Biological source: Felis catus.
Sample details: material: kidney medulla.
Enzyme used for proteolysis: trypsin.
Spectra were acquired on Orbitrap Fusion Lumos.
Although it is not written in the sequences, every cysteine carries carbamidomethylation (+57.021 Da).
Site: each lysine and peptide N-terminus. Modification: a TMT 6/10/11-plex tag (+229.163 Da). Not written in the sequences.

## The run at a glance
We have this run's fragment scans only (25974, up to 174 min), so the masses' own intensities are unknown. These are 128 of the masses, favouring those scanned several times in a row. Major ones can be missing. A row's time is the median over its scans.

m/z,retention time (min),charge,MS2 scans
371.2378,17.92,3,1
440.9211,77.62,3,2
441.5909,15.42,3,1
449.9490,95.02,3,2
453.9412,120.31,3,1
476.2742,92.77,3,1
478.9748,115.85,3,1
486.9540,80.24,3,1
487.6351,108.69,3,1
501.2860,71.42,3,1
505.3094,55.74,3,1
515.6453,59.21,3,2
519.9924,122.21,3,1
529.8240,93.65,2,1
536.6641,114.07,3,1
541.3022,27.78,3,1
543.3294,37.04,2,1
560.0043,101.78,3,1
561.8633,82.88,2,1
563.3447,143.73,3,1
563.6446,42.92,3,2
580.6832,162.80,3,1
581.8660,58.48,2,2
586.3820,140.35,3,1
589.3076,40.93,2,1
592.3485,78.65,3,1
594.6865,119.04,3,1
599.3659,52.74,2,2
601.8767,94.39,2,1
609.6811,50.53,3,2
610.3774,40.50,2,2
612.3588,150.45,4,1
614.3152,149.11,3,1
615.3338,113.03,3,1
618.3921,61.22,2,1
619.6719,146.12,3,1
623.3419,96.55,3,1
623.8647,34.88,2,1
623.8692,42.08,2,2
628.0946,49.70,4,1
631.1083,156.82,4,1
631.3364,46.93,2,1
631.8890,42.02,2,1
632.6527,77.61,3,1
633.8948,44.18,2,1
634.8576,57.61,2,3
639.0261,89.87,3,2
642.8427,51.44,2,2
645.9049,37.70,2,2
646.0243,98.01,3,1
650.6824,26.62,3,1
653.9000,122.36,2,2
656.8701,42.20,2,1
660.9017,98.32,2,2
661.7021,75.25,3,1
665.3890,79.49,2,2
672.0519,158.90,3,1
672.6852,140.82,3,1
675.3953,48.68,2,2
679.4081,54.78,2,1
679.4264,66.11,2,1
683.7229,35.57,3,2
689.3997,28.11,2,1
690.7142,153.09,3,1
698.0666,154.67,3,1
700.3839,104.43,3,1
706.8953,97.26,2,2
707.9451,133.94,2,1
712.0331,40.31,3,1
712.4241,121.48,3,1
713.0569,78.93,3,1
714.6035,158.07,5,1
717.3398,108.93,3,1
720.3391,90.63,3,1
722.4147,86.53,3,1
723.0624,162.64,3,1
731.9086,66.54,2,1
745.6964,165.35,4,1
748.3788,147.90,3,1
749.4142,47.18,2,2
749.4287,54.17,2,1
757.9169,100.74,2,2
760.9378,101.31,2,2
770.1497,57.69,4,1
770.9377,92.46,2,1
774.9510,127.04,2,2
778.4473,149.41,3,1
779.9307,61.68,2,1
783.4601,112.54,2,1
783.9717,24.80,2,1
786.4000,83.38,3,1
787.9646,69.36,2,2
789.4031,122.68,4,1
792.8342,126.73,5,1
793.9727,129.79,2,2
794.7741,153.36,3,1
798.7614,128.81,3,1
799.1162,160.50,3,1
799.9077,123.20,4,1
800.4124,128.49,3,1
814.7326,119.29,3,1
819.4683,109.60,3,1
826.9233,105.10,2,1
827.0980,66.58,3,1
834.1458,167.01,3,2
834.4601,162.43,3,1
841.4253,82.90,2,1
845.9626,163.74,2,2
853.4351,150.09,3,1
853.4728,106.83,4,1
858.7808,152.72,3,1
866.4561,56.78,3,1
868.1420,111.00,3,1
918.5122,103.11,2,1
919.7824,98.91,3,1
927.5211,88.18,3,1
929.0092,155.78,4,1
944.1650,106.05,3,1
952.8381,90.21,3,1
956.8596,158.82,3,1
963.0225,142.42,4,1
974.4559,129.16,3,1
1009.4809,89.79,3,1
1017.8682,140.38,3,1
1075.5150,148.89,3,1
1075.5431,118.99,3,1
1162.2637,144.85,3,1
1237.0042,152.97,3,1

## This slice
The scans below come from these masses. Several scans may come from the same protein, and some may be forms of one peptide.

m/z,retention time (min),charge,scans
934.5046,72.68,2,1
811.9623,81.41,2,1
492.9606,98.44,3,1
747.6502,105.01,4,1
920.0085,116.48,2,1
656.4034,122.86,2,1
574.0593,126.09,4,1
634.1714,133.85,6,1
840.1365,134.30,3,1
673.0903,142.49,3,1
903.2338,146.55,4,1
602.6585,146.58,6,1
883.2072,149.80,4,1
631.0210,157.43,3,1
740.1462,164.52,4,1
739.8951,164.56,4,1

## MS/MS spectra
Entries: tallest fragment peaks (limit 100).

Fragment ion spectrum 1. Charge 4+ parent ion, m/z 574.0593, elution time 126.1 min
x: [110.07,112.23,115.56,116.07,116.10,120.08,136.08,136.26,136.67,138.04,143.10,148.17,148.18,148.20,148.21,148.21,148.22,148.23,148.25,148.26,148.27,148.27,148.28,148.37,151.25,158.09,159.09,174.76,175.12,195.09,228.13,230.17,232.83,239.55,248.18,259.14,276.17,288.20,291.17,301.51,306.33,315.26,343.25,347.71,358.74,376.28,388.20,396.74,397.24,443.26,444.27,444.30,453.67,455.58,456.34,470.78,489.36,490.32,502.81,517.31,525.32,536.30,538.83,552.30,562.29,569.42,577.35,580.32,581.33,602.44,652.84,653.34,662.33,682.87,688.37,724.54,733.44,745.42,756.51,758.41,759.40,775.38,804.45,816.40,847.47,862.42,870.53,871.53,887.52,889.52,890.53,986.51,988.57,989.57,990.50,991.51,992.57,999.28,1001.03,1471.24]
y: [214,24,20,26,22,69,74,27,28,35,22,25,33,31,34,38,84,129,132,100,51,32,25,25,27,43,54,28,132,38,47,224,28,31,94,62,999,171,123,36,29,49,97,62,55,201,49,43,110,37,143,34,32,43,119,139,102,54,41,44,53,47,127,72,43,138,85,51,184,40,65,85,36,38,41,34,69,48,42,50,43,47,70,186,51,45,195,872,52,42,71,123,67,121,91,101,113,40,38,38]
Proposed sequence: VDHLVFMVHGIGPVCDLR (99%)
Protein: DDHD domain-containing protein (SEC23IP, A0ABI7X0V6)
Ion assignments: 110.07 (imm(H)) | 120.08 (imm(F)) | 158.09 (y1-NH3) | 175.12 (y1) | 228.13 (int(GIG)) | 230.17 (whole tag) | 288.20 (y2) | 291.17 (b3++) | 347.71 (b4++) | 397.24 (b5++) | 444.27 (b2) | 455.58 (b10+++) | 470.78 (b6++) | 536.30 (b7++) | 562.29 (y10++) | 581.33 (b3) | 662.33 (y5) | 682.87 (b10++) | 816.40 (y7) | 986.51 (y9)

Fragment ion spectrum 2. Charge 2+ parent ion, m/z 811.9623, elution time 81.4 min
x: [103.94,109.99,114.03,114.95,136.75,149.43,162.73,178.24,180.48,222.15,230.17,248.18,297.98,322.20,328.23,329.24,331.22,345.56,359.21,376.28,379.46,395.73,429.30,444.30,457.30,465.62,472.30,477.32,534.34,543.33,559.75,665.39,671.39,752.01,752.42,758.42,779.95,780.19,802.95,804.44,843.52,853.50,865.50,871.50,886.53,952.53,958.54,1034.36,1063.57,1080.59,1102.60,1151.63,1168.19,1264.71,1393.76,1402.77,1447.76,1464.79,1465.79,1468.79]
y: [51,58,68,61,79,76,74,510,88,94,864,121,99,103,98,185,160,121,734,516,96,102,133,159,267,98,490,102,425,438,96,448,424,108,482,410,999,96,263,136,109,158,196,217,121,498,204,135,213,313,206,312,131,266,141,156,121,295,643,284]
Proposed sequence: ELAQSLSMGTK (99%)
Protein: Saccharopine dehydrogenase (NAD(+), L-glutamate-forming) (AASS, A0ABI7W0N0)
Ion assignments: 230.17 (whole tag) | 331.22 (a1) | 359.21 (b1) | 376.28 (y1) | 444.30 (a2) | 472.30 (b2) | 477.32 (y2) | 534.34 (y3) | 543.33 (b3) | 665.39 (y4) | 671.39 (b4) | 752.42 (y5) | 758.42 (b5) | 802.95 (prec-H2O++) | 843.52 (a6) | 853.50 (b6-H2O) | 865.50 (y6) | 871.50 (b6) | 952.53 (y7) | 958.54 (b7) | 1063.57 (y8-NH3) | 1080.59 (y8) | 1151.63 (y9) | 1264.71 (y10)

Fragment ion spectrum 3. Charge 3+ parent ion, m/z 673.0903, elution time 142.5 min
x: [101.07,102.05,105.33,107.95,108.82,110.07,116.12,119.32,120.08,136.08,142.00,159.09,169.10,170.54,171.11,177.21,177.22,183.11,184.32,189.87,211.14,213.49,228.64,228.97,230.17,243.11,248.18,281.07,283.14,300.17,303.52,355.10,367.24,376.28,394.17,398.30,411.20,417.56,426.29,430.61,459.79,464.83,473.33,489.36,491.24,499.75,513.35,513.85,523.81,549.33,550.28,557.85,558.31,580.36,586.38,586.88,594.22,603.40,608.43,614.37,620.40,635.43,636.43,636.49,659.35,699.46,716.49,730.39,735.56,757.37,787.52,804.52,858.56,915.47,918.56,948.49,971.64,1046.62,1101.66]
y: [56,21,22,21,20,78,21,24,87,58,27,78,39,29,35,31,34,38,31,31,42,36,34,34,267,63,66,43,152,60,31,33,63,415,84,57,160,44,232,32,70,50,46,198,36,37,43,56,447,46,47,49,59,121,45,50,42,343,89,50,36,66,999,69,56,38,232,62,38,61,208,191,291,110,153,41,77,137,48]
Proposed sequence: none found

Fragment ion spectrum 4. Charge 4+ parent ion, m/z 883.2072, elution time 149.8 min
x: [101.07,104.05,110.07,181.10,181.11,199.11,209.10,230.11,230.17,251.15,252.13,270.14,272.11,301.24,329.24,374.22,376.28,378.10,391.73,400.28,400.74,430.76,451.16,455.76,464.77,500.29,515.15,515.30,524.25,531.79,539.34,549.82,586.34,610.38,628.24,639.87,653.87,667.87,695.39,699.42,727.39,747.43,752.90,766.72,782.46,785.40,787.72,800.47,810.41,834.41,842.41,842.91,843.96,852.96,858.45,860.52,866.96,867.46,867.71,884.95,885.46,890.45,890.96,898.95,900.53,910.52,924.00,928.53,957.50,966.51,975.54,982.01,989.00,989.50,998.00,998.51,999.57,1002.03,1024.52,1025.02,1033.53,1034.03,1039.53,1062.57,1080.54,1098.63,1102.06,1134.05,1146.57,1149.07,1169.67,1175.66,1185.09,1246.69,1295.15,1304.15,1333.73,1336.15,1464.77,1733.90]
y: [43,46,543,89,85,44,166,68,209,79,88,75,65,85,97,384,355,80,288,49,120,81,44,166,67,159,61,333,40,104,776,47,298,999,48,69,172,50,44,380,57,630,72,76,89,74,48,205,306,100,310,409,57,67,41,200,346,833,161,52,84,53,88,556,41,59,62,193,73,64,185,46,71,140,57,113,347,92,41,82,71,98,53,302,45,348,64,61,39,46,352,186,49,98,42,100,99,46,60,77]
Proposed sequence: VADALTQAVAHM(+15.99)DDLPTAMSALSDLHAYK (99%)
Protein: Hemoglobin subunit alpha (HBA, P07405) (or a close relative)
Ion assignments: 101.07 (imm(Q)) | 104.05 (imm(M)) | 110.07 (imm(H)) | 181.10 (int(PT-H2O)) | 181.11 (int(AH-CO)) | 199.11 (int(PT)) | 209.10 (int(AH)) | 230.11 (int(TQ)) | 230.17 (whole tag) | 251.15 (int(LH)) | 252.13 (int(PTA-H2O)) | 270.14 (int(PTA)) | 301.24 (a1) | 329.24 (b1) | 374.22 (y4++) | 376.28 (y1) | 378.10 (int(M(+15.99)DD)) | 400.28 (b2) | 430.76 (y5++) | 515.15 (int(HM(+15.99)DD)) | 515.30 (b3) | 531.79 (y7++) | 539.34 (y2) | 586.34 (b4) | 610.38 (y3) | 653.87 (b11++) | 699.42 (b5) | 727.39 (b12++) | 747.43 (y4) | 782.46 (b6-H2O) | 787.72 (y19+++) | 800.47 (b6) | 810.41 (y13-NH3++) | 842.41 (b14++) | 842.91 (b14++ 13C) | 858.45 (y14-H2O++) | 860.52 (y5) | 867.46 (y14++) | 898.95 (b15++) | 900.53 (a7) | 910.52 (b7-H2O) | 924.00 (y15++) | 928.53 (b7) | 975.54 (y6) | 989.00 (b17-H2O++) | 989.50 (b17-NH3++) | 998.00 (b17++) | 998.51 (b17++ 13C) | 999.57 (b8) | 1024.52 (b18-H2O++) | 1025.02 (b18-H2O++ 13C) | 1033.53 (b18++) | 1034.03 (b18++ 13C) | 1062.57 (y7) | 1098.63 (b9) | 1134.05 (b20-NH3++) | 1169.67 (b10) | 1175.66 (y8) | 1246.69 (y9) | 1333.73 (y10) | 1464.77 (y11) | 1733.90 (y14)

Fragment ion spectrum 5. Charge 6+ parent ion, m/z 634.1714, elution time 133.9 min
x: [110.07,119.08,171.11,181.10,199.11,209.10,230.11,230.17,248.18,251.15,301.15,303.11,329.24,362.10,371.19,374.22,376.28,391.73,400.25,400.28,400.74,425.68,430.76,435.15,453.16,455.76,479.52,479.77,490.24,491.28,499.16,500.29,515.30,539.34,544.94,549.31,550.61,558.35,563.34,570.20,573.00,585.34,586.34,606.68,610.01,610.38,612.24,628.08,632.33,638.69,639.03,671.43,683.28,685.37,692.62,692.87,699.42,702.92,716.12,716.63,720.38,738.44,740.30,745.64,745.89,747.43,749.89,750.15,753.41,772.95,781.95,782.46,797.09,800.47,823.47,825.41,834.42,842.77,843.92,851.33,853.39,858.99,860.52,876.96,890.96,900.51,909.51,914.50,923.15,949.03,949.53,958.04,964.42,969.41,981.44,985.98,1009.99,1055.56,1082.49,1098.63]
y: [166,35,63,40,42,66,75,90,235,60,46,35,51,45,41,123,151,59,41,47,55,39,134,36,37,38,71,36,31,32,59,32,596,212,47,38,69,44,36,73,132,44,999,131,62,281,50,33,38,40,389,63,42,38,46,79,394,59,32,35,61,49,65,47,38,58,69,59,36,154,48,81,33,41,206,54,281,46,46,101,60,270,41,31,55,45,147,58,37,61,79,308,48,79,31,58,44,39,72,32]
Proposed sequence: VADALTQAVAHMDDLPTAM(+15.99)SALSDLHAYKLR isolated at M+1 (85%) / other (15%)
Protein: Hemoglobin subunit alpha (HBA, P07405) (or a close relative)
Ion assignments: 110.07 (imm(H)) | 230.17 (whole tag) | 301.15 (int(TQA)) | 329.24 (b1) | 362.10 (int(MDD)) | 371.19 (int(ADAL)) | 400.28 (b2) | 499.16 (int(HMDD)) | 515.30 (b3) | 558.35 (a4) | 586.34 (b4) | 671.43 (a5) | 699.42 (b5) | 782.46 (b6-H2O) | 800.47 (b6) | 825.41 (b14-H2O++) | 834.42 (b14++) | 890.96 (b15++) | 1098.63 (b9)

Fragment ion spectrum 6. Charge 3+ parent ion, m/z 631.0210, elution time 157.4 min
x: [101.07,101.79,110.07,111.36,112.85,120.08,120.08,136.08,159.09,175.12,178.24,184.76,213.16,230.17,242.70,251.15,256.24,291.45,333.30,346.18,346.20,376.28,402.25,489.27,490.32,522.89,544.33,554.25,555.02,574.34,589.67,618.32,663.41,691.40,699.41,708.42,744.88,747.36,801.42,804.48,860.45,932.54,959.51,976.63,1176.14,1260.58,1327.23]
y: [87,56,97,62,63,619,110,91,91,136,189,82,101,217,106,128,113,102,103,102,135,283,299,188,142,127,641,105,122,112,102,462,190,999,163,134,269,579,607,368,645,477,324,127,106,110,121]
Proposed sequence: VSQFLQVLETDLNR (99%)
Protein: Conserved oligomeric Golgi complex subunit 8 (COG8, A0ABI7WAT8)
Ion assignments: 101.07 (imm(Q)) | 120.08 (imm(F)) | 175.12 (y1) | 213.16 (int(VL)) | 230.17 (whole tag) | 402.25 (y3) | 544.33 (b3) | 618.32 (y5) | 691.40 (b4) | 747.36 (y6) | 804.48 (b5) | 860.45 (y7) | 932.54 (b6) | 959.51 (y8)

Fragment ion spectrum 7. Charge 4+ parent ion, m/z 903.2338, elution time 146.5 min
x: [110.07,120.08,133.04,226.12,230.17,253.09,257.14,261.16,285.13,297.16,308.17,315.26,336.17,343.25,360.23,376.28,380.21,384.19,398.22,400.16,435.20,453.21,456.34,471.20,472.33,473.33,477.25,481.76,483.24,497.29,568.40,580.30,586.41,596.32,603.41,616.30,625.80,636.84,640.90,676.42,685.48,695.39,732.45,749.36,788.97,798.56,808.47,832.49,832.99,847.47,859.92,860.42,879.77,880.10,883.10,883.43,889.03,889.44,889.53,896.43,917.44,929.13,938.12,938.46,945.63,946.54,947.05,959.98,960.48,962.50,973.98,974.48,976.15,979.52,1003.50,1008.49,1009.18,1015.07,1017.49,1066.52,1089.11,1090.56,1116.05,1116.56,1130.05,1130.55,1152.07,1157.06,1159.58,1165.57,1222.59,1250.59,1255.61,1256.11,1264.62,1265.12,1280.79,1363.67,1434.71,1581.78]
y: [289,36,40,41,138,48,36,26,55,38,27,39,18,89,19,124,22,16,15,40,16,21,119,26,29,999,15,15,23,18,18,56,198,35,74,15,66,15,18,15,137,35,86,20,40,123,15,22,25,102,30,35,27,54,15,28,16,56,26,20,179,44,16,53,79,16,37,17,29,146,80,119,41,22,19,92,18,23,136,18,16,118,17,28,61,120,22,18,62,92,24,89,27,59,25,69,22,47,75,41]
Proposed sequence: IIFEDDQCLAFHDISPQAPTHFLVIPK (99%)
Protein: Histidine triad nucleotide binding protein 1 (HINT1, A0ABI7YBX7)
Ion assignments: 110.07 (imm(H)) | 120.08 (imm(F)) | 133.04 (imm(C(cam))) | 226.12 (int(PQ)) | 230.17 (whole tag) | 253.09 (int(HD)) | 257.14 (int(FH-CO)) | 261.16 (int(IF)) | 285.13 (int(FH)) | 297.16 (int(PQA)) | 315.26 (a1) | 336.17 (int(PTH)) | 343.25 (b1) | 360.23 (int(FLV)) | 376.28 (y1) | 384.19 (int(SPQA)) | 398.22 (int(HFL)) | 400.16 (int(FHD)) | 453.21 (int(HDIS)) | 456.34 (b2) | 471.20 (int(AFHD)) | 473.33 (y2) | 483.24 (int(PTHF)) | 497.29 (int(HFLV)) | 568.40 (y3-H2O) | 586.41 (y3) | 596.32 (int(PTHFL)) | 603.41 (b3) | 640.90 (y9++) | 676.42 (y10++) | 685.48 (y4) | 695.39 (int(PTHFLV)) | 732.45 (b4) | 788.97 (y12++) | 798.56 (y5) | 832.49 (y13++) | 832.99 (y13++ 13C) | 847.47 (b5) | 859.92 (b12++) | 860.42 (b12++ 13C) | 889.03 (y14++) | 889.53 (y14++ 13C) | 917.44 (b13++) | 938.12 (b22+++) | 945.63 (y6) | 946.54 (y15++) | 962.50 (b6) | 973.98 (b14++) | 974.48 (b14++ 13C) | 1008.49 (b15-H2O++) | 1015.07 (y16++) | 1017.49 (b15++) | 1090.56 (b7) | 1130.05 (b17++) | 1130.55 (b17++ 13C) | 1157.06 (b18-NH3++) | 1165.57 (b18++) | 1222.59 (a8) | 1250.59 (b8) | 1255.61 (b20-H2O++) | 1256.11 (b20-NH3++) | 1264.62 (b20++) | 1265.12 (b20++ 13C) | 1280.79 (y9) | 1363.67 (b9) | 1434.71 (b10) | 1581.78 (b11)

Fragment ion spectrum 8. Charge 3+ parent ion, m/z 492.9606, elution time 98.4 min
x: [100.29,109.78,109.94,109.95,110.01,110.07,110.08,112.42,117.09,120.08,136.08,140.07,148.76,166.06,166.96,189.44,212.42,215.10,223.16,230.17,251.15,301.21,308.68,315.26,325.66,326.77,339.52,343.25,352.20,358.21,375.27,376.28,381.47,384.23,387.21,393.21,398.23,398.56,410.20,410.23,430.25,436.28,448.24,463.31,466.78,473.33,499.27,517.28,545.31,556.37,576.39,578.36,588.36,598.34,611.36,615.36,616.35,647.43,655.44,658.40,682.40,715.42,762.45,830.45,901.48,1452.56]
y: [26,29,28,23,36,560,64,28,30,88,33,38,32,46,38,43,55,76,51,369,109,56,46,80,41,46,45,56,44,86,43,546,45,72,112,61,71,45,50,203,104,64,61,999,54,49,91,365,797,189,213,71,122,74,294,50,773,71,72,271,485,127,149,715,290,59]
Proposed sequence: AESVVDALSK (99%)
Protein: Saccharopine dehydrogenase (NAD(+), L-glutamate-forming) (AASS, A0ABI7W0N0)
Ion assignments: 215.10 (int(VD)) | 223.16 (y2-H2O++) | 230.17 (whole tag) | 301.21 (b1) | 376.28 (y1) | 430.25 (b2) | 463.31 (y2) | 499.27 (b3-H2O) | 517.28 (b3) | 576.39 (y3) | 588.36 (a4) | 598.34 (b4-H2O) | 616.35 (b4) | 647.43 (y4) | 715.42 (b5) | 762.45 (y5) | 830.45 (b6) | 901.48 (b7)

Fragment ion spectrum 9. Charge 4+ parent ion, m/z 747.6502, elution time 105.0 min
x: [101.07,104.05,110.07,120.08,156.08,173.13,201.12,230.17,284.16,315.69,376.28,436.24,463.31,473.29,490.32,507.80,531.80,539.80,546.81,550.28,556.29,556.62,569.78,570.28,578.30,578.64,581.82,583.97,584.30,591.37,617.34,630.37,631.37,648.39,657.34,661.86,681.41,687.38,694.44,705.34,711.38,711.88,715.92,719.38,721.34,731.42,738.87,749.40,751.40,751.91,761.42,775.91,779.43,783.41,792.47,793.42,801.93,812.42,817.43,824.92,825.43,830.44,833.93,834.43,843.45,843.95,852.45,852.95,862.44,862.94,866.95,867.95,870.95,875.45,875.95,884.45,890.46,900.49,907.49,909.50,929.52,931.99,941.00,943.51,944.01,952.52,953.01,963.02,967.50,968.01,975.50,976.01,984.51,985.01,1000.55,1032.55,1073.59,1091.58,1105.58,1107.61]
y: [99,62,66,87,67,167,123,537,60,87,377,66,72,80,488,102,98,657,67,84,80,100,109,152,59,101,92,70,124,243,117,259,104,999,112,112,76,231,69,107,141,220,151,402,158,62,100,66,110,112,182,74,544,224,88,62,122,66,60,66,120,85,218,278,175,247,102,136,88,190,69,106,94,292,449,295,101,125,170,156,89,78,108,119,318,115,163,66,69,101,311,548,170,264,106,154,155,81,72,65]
Proposed sequence: M(+15.99)QTDKPFDQTTISLQMGTNK (99%)
Protein: Calponin (CNN3, A0ABI7Y7Y3)
Ion assignments: 101.07 (imm(Q)) | 104.05 (imm(M)) | 120.08 (imm(F)) | 173.13 (int(IS-CO)) | 201.12 (int(IS)) | 230.17 (whole tag) | 315.69 (y4-H2O++) | 376.28 (y1) | 473.29 (y2-NH3) | 490.32 (y2) | 539.80 (b5++) | 591.37 (y3) | 630.37 (y4-H2O) | 648.39 (y4) | 657.34 (b4-CH4SO) | 661.86 (b7++) | 719.38 (b8++) | 721.34 (b4) | 761.42 (y5-H2O) | 779.43 (y5) | 783.41 (b9++) | 824.92 (b10-H2O++) | 825.43 (b10-H2O++ 13C) | 833.93 (b10++) | 834.43 (b10++ 13C) | 875.45 (b11-H2O++) | 875.95 (b11-H2O++ 13C) | 884.45 (b11++) | 890.46 (y6-NH3) | 907.49 (y6) | 931.99 (b12-H2O++) | 941.00 (b12++) | 975.50 (b13-H2O++) | 976.01 (b13-H2O++ 13C) | 984.51 (b13++) | 985.01 (b13++ 13C) | 1032.55 (b14-NH3++) | 1107.61 (y8)

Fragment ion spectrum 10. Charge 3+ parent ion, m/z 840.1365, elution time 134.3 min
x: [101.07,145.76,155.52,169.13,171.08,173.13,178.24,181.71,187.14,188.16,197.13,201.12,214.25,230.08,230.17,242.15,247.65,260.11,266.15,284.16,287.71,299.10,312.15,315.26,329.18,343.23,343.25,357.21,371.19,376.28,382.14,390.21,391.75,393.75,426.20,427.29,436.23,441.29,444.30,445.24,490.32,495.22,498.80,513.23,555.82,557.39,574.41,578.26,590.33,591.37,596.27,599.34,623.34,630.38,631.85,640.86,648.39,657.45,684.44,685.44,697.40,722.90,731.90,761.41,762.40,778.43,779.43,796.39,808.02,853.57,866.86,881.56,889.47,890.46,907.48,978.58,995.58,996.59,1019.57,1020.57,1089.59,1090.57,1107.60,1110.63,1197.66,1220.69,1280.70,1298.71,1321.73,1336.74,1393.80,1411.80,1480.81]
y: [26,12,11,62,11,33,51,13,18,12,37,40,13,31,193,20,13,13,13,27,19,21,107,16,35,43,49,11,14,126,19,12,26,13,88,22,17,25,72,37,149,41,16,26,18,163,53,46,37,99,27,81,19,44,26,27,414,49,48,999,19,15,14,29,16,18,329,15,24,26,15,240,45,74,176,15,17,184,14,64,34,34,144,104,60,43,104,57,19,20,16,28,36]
Proposed sequence: LTLQPVDNSTISLQMGTNK (99%)
Protein: Calponin (CNN3, A0ABI7Y7Y3)
Ion assignments: 101.07 (imm(Q)) | 169.13 (int(PV-CO)) | 173.13 (int(IS-CO)) | 197.13 (int(PV)) | 201.12 (int(IS)) | 230.08 (int(DN)) | 230.17 (whole tag) | 242.15 (int(LQ)) | 260.11 (int(QM)) | 312.15 (int(PVD)) | 315.26 (a1) | 329.18 (int(SLQ)) | 343.25 (b1) | 376.28 (y1) | 390.21 (y5++) | 426.20 (int(PVDN)) | 444.30 (b2) | 445.24 (y6-H2O++) | 490.32 (y2) | 513.23 (int(PVDNS)) | 557.39 (b3) | 591.37 (y3) | 630.38 (y4-H2O) | 648.39 (y4) | 657.45 (a4) | 685.44 (b4) | 761.41 (y5-H2O) | 762.40 (y5-NH3) | 779.43 (y5) | 853.57 (a6) | 881.56 (b6) | 889.47 (y6-H2O) | 890.46 (y6-NH3) | 907.48 (y6) | 978.58 (b7-H2O) | 996.59 (b7) | 1020.57 (y7) | 1089.59 (y8-H2O) | 1090.57 (y8-NH3) | 1107.60 (y8) | 1110.63 (b8) | 1197.66 (b9) | 1220.69 (y9) | 1280.70 (b10-H2O) | 1298.71 (b10) | 1321.73 (y10) | 1411.80 (b11) | 1480.81 (b12-H2O)

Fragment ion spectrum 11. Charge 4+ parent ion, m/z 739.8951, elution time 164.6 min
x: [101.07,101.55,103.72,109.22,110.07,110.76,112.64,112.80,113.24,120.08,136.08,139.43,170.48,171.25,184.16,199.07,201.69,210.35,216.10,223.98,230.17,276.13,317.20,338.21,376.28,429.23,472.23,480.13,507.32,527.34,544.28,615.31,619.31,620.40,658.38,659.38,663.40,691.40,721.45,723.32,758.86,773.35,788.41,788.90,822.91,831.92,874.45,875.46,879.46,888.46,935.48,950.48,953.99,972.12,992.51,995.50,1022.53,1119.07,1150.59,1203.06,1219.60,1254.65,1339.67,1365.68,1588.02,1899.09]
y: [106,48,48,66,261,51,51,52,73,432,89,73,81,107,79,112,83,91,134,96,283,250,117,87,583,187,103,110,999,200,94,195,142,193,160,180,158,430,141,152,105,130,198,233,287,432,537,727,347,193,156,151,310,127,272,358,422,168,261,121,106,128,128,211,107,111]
Proposed sequence: QNSYVEIFEHVSLMTLDTIMK (98%)
Protein: Cytochrome P450 family 4 subfamily A member 11 (CYP4A11, A0ABI7ZPL5)
Ion assignments: 101.07 (imm(Q)) | 110.07 (imm(H)) | 120.08 (imm(F)) | 136.08 (imm(Y)) | 230.17 (whole tag) | 376.28 (y1) | 507.32 (y2) | 620.40 (y3) | 721.45 (y4) | 788.41 (b11++) | 788.90 (b11++ 13C) | 822.91 (b12-H2O++) | 831.92 (b12++) | 879.46 (b13-H2O++) | 888.46 (b13++) | 950.48 (b6) | 953.99 (b14++) | 995.50 (b15-H2O++) | 1339.67 (b9)

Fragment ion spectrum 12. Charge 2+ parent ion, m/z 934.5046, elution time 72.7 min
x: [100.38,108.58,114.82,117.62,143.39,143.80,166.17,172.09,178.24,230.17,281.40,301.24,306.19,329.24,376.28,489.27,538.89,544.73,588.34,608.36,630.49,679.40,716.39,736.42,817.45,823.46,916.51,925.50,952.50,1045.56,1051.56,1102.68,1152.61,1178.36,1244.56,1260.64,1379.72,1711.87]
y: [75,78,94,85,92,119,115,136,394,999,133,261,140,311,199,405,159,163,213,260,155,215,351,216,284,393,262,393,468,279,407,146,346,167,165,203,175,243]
Proposed sequence: VCVQTVESGAMTK (99%)
Protein: Isocitrate dehydrogenase [NADP] (IDH2, A0ABI7YM89)
Ion assignments: 230.17 (whole tag) | 301.24 (a1) | 329.24 (b1) | 376.28 (y1) | 489.27 (b2) | 588.34 (b3) | 608.36 (y3) | 679.40 (y4) | 716.39 (b4) | 736.42 (y5) | 817.45 (b5) | 823.46 (y6) | 916.51 (b6) | 925.50 (prec-H2O++) | 952.50 (y7) | 1045.56 (b7) | 1051.56 (y8) | 1152.61 (y9) | 1260.64 (b10) | 1379.72 (y11)

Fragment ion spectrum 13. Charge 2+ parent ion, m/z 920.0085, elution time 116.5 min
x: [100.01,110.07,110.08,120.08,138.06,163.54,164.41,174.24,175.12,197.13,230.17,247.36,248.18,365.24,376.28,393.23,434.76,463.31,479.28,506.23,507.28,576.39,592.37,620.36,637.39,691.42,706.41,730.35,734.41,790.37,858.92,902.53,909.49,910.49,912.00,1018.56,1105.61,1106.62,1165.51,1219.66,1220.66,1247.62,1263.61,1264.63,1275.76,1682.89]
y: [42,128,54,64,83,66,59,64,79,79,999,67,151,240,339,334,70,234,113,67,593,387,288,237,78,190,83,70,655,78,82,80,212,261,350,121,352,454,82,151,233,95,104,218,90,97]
Proposed sequence: YNINPVSMDISK (99%)
Protein: Saccharopine dehydrogenase (NAD(+), L-glutamate-forming) (AASS, A0ABI7W0N0)
Ion assignments: 197.13 (int(PV)) | 230.17 (whole tag) | 365.24 (a1) | 376.28 (y1) | 393.23 (b1) | 463.31 (y2) | 479.28 (a2) | 507.28 (b2) | 576.39 (y3) | 592.37 (a3) | 620.36 (b3) | 691.42 (y4) | 706.41 (a4) | 734.41 (b4) | 909.49 (y6) | 1105.61 (y8) | 1106.62 (y8 13C) | 1219.66 (y9)

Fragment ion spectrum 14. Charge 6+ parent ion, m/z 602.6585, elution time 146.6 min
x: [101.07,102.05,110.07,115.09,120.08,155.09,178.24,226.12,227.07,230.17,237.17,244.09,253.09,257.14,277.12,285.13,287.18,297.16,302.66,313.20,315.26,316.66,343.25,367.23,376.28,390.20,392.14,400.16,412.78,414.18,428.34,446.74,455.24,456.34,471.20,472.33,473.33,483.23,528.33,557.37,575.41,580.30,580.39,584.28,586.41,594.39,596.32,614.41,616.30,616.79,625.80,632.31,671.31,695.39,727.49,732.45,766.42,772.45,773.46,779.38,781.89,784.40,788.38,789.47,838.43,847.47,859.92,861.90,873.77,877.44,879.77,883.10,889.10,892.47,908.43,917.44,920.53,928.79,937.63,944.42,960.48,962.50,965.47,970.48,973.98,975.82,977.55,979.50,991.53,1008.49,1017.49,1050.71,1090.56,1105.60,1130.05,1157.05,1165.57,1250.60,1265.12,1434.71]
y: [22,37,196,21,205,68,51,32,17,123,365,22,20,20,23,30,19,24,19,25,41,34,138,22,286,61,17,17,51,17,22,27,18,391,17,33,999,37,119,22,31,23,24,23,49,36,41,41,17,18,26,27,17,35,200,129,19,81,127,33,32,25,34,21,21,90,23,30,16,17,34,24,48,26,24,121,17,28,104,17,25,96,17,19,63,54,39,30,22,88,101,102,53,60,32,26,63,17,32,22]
Proposed sequence: IIFEDDQCLAFHDISPQAPTHFLVIPK isolated at M+1 (99%)
Protein: Histidine triad nucleotide binding protein 1 (HINT1, A0ABI7YBX7)
Ion assignments: 101.07 (imm(Q)) | 102.05 (imm(E)) | 110.07 (imm(H)) | 120.08 (imm(F)) | 226.12 (int(PQ)) | 230.17 (whole tag) | 237.17 (y2++) | 244.09 (int(DQ)) | 253.09 (int(HD)) | 257.14 (int(FH-CO)) | 277.12 (int(FE)) | 285.13 (int(FH)) | 297.16 (int(PQA)) | 315.26 (a1) | 343.25 (b1) | 376.28 (y1) | 392.14 (int(FED)) | 400.16 (int(FHD)) | 428.34 (a2) | 456.34 (b2) | 471.20 (int(AFHD)) | 473.33 (y2) | 483.23 (int(PTHF)) | 575.41 (a3) | 586.41 (y3) | 596.32 (int(PTHFL)) | 632.31 (int(PQAPTH)) | 695.39 (int(PTHFLV)) | 732.45 (b4) | 847.47 (b5) | 859.92 (b12++) | 889.10 (b21+++) | 908.43 (b13-H2O++) | 917.44 (b13++) | 962.50 (b6) | 965.47 (b14-NH3++) | 973.98 (b14++) | 975.82 (b23+++) | 1008.49 (b15-H2O++) | 1017.49 (b15++) | 1090.56 (b7) | 1130.05 (b17++) | 1157.05 (b18-NH3++) | 1165.57 (b18++) | 1250.60 (b8) | 1434.71 (b10)

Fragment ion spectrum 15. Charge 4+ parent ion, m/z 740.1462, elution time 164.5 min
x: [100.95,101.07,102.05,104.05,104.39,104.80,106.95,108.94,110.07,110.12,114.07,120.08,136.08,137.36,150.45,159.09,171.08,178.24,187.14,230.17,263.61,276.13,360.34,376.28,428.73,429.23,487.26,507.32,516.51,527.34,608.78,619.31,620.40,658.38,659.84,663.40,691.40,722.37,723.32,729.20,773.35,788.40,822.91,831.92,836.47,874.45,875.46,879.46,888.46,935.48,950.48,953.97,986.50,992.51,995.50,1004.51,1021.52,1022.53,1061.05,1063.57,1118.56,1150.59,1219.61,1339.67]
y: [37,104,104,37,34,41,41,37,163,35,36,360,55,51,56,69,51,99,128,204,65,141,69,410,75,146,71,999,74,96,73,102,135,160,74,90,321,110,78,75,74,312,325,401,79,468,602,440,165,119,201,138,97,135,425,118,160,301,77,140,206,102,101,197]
Proposed sequence: QNSYVEIFEHVSLMTLDTIMK isolated at M+1 (99%)
Protein: Cytochrome P450 family 4 subfamily A member 11 (CYP4A11, A0ABI7ZPL5)
Ion assignments: 101.07 (imm(Q)) | 102.05 (imm(E)) | 104.05 (imm(M)) | 110.07 (imm(H)) | 120.08 (imm(F)) | 136.08 (imm(Y)) | 230.17 (whole tag) | 376.28 (y1) | 507.32 (y2) | 620.40 (y3) | 722.37 (b4) | 788.40 (b11++) | 822.91 (b12-H2O++) | 831.92 (b12++) | 836.47 (y5) | 879.46 (b13-H2O++) | 888.46 (b13++) | 950.48 (b6) | 953.97 (b14++) | 995.50 (b15-H2O++) | 1004.51 (b15++) | 1061.05 (b16++) | 1063.57 (b7) | 1118.56 (b17++) | 1339.67 (b9)

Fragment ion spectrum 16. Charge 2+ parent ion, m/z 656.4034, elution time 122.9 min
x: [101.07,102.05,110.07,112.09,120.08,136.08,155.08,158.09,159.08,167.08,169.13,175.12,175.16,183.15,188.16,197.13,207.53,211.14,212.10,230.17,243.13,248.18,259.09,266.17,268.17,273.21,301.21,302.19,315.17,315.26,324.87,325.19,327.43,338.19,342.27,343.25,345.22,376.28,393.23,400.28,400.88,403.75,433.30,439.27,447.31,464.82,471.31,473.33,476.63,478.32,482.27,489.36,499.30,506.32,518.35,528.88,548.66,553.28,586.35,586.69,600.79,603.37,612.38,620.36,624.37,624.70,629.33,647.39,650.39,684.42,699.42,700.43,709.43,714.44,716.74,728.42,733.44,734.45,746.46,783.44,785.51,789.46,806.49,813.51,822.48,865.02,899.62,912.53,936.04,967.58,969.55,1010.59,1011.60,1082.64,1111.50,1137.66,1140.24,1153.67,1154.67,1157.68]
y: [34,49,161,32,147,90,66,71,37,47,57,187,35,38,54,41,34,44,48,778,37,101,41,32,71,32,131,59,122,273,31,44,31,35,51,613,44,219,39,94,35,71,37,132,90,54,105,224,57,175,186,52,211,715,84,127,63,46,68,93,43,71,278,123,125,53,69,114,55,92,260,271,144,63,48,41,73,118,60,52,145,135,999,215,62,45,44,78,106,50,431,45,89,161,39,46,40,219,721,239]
Proposed sequence: LYPPIPGIGR (99%)
Protein: Cytochrome P450 family 4 subfamily A member 11 (CYP4A11, A0ABI7ZPL5)
Ion assignments: 112.09 (imm(R-NH3)) | 136.08 (imm(Y)) | 155.08 (int(PG)) | 158.09 (y1-NH3) | 175.12 (y1) | 183.15 (int(PI-CO)) | 211.14 (int(PI)) | 230.17 (whole tag) | 268.17 (int(IPG)) | 315.26 (a1) | 325.19 (int(PGIG)) | 343.25 (b1) | 345.22 (y3) | 403.75 (y8++) | 478.32 (a2) | 482.27 (y5-NH3) | 499.30 (y5) | 506.32 (b2) | 603.37 (b3) | 612.38 (y6) | 647.39 (prec-H2O++) | 700.43 (b4) | 709.43 (y7) | 785.51 (a5) | 789.46 (y8-NH3) | 806.49 (y8) | 813.51 (b5) | 967.58 (b7) | 969.55 (y9)

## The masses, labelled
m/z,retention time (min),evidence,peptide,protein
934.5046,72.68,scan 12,VCVQTVESGAMTK,IDH2
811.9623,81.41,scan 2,ELAQSLSMGTK,AASS
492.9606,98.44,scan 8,AESVVDALSK,AASS
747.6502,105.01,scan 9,M(+15.99)QTDKPFDQTTISLQMGTNK,CNN3
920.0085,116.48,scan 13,YNINPVSMDISK,AASS
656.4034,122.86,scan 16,LYPPIPGIGR,CYP4A11
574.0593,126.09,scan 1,VDHLVFMVHGIGPVCDLR,SEC23IP
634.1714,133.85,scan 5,VADALTQAVAHMDDLPTAM(+15.99)SALSDLHAYKLR isolated at M+1,HBA (or a close relative)
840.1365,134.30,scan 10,LTLQPVDNSTISLQMGTNK,CNN3
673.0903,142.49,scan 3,not assigned,-
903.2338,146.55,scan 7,IIFEDDQCLAFHDISPQAPTHFLVIPK,HINT1
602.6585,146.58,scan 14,IIFEDDQCLAFHDISPQAPTHFLVIPK isolated at M+1,HINT1
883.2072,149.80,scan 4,VADALTQAVAHM(+15.99)DDLPTAMSALSDLHAYK,HBA (or a close relative)
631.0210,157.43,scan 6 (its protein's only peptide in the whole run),VSQFLQVLETDLNR,COG8 (rests on one peptide)
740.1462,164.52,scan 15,QNSYVEIFEHVSLMTLDTIMK isolated at M+1,CYP4A11
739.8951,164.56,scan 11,QNSYVEIFEHVSLMTLDTIMK,CYP4A11

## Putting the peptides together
- Scans 2, 8 and 13: 3 peptides of Saccharopine dehydrogenase (NAD(+), L-glutamate-forming) (AASS, A0ABI7W0N0). These scans cover residues 543-553, 597-608 and 884-893 of its 999 residues.
- Scans 4 and 5: 2 peptides of Hemoglobin subunit alpha (HBA, P07405). These scans cover residues 62-92 of its 141 residues.
- Scans 9 and 10: 2 peptides of Calponin (CNN3, A0ABI7Y7Y3). These scans cover residues 256-275 and 296-314 of its 392 residues.
- Scans 11, 15 and 16: 2 peptides of Cytochrome P450 family 4 subfamily A member 11 (CYP4A11, A0ABI7ZPL5). These scans cover residues 179-199 and 382-391 of its 510 residues.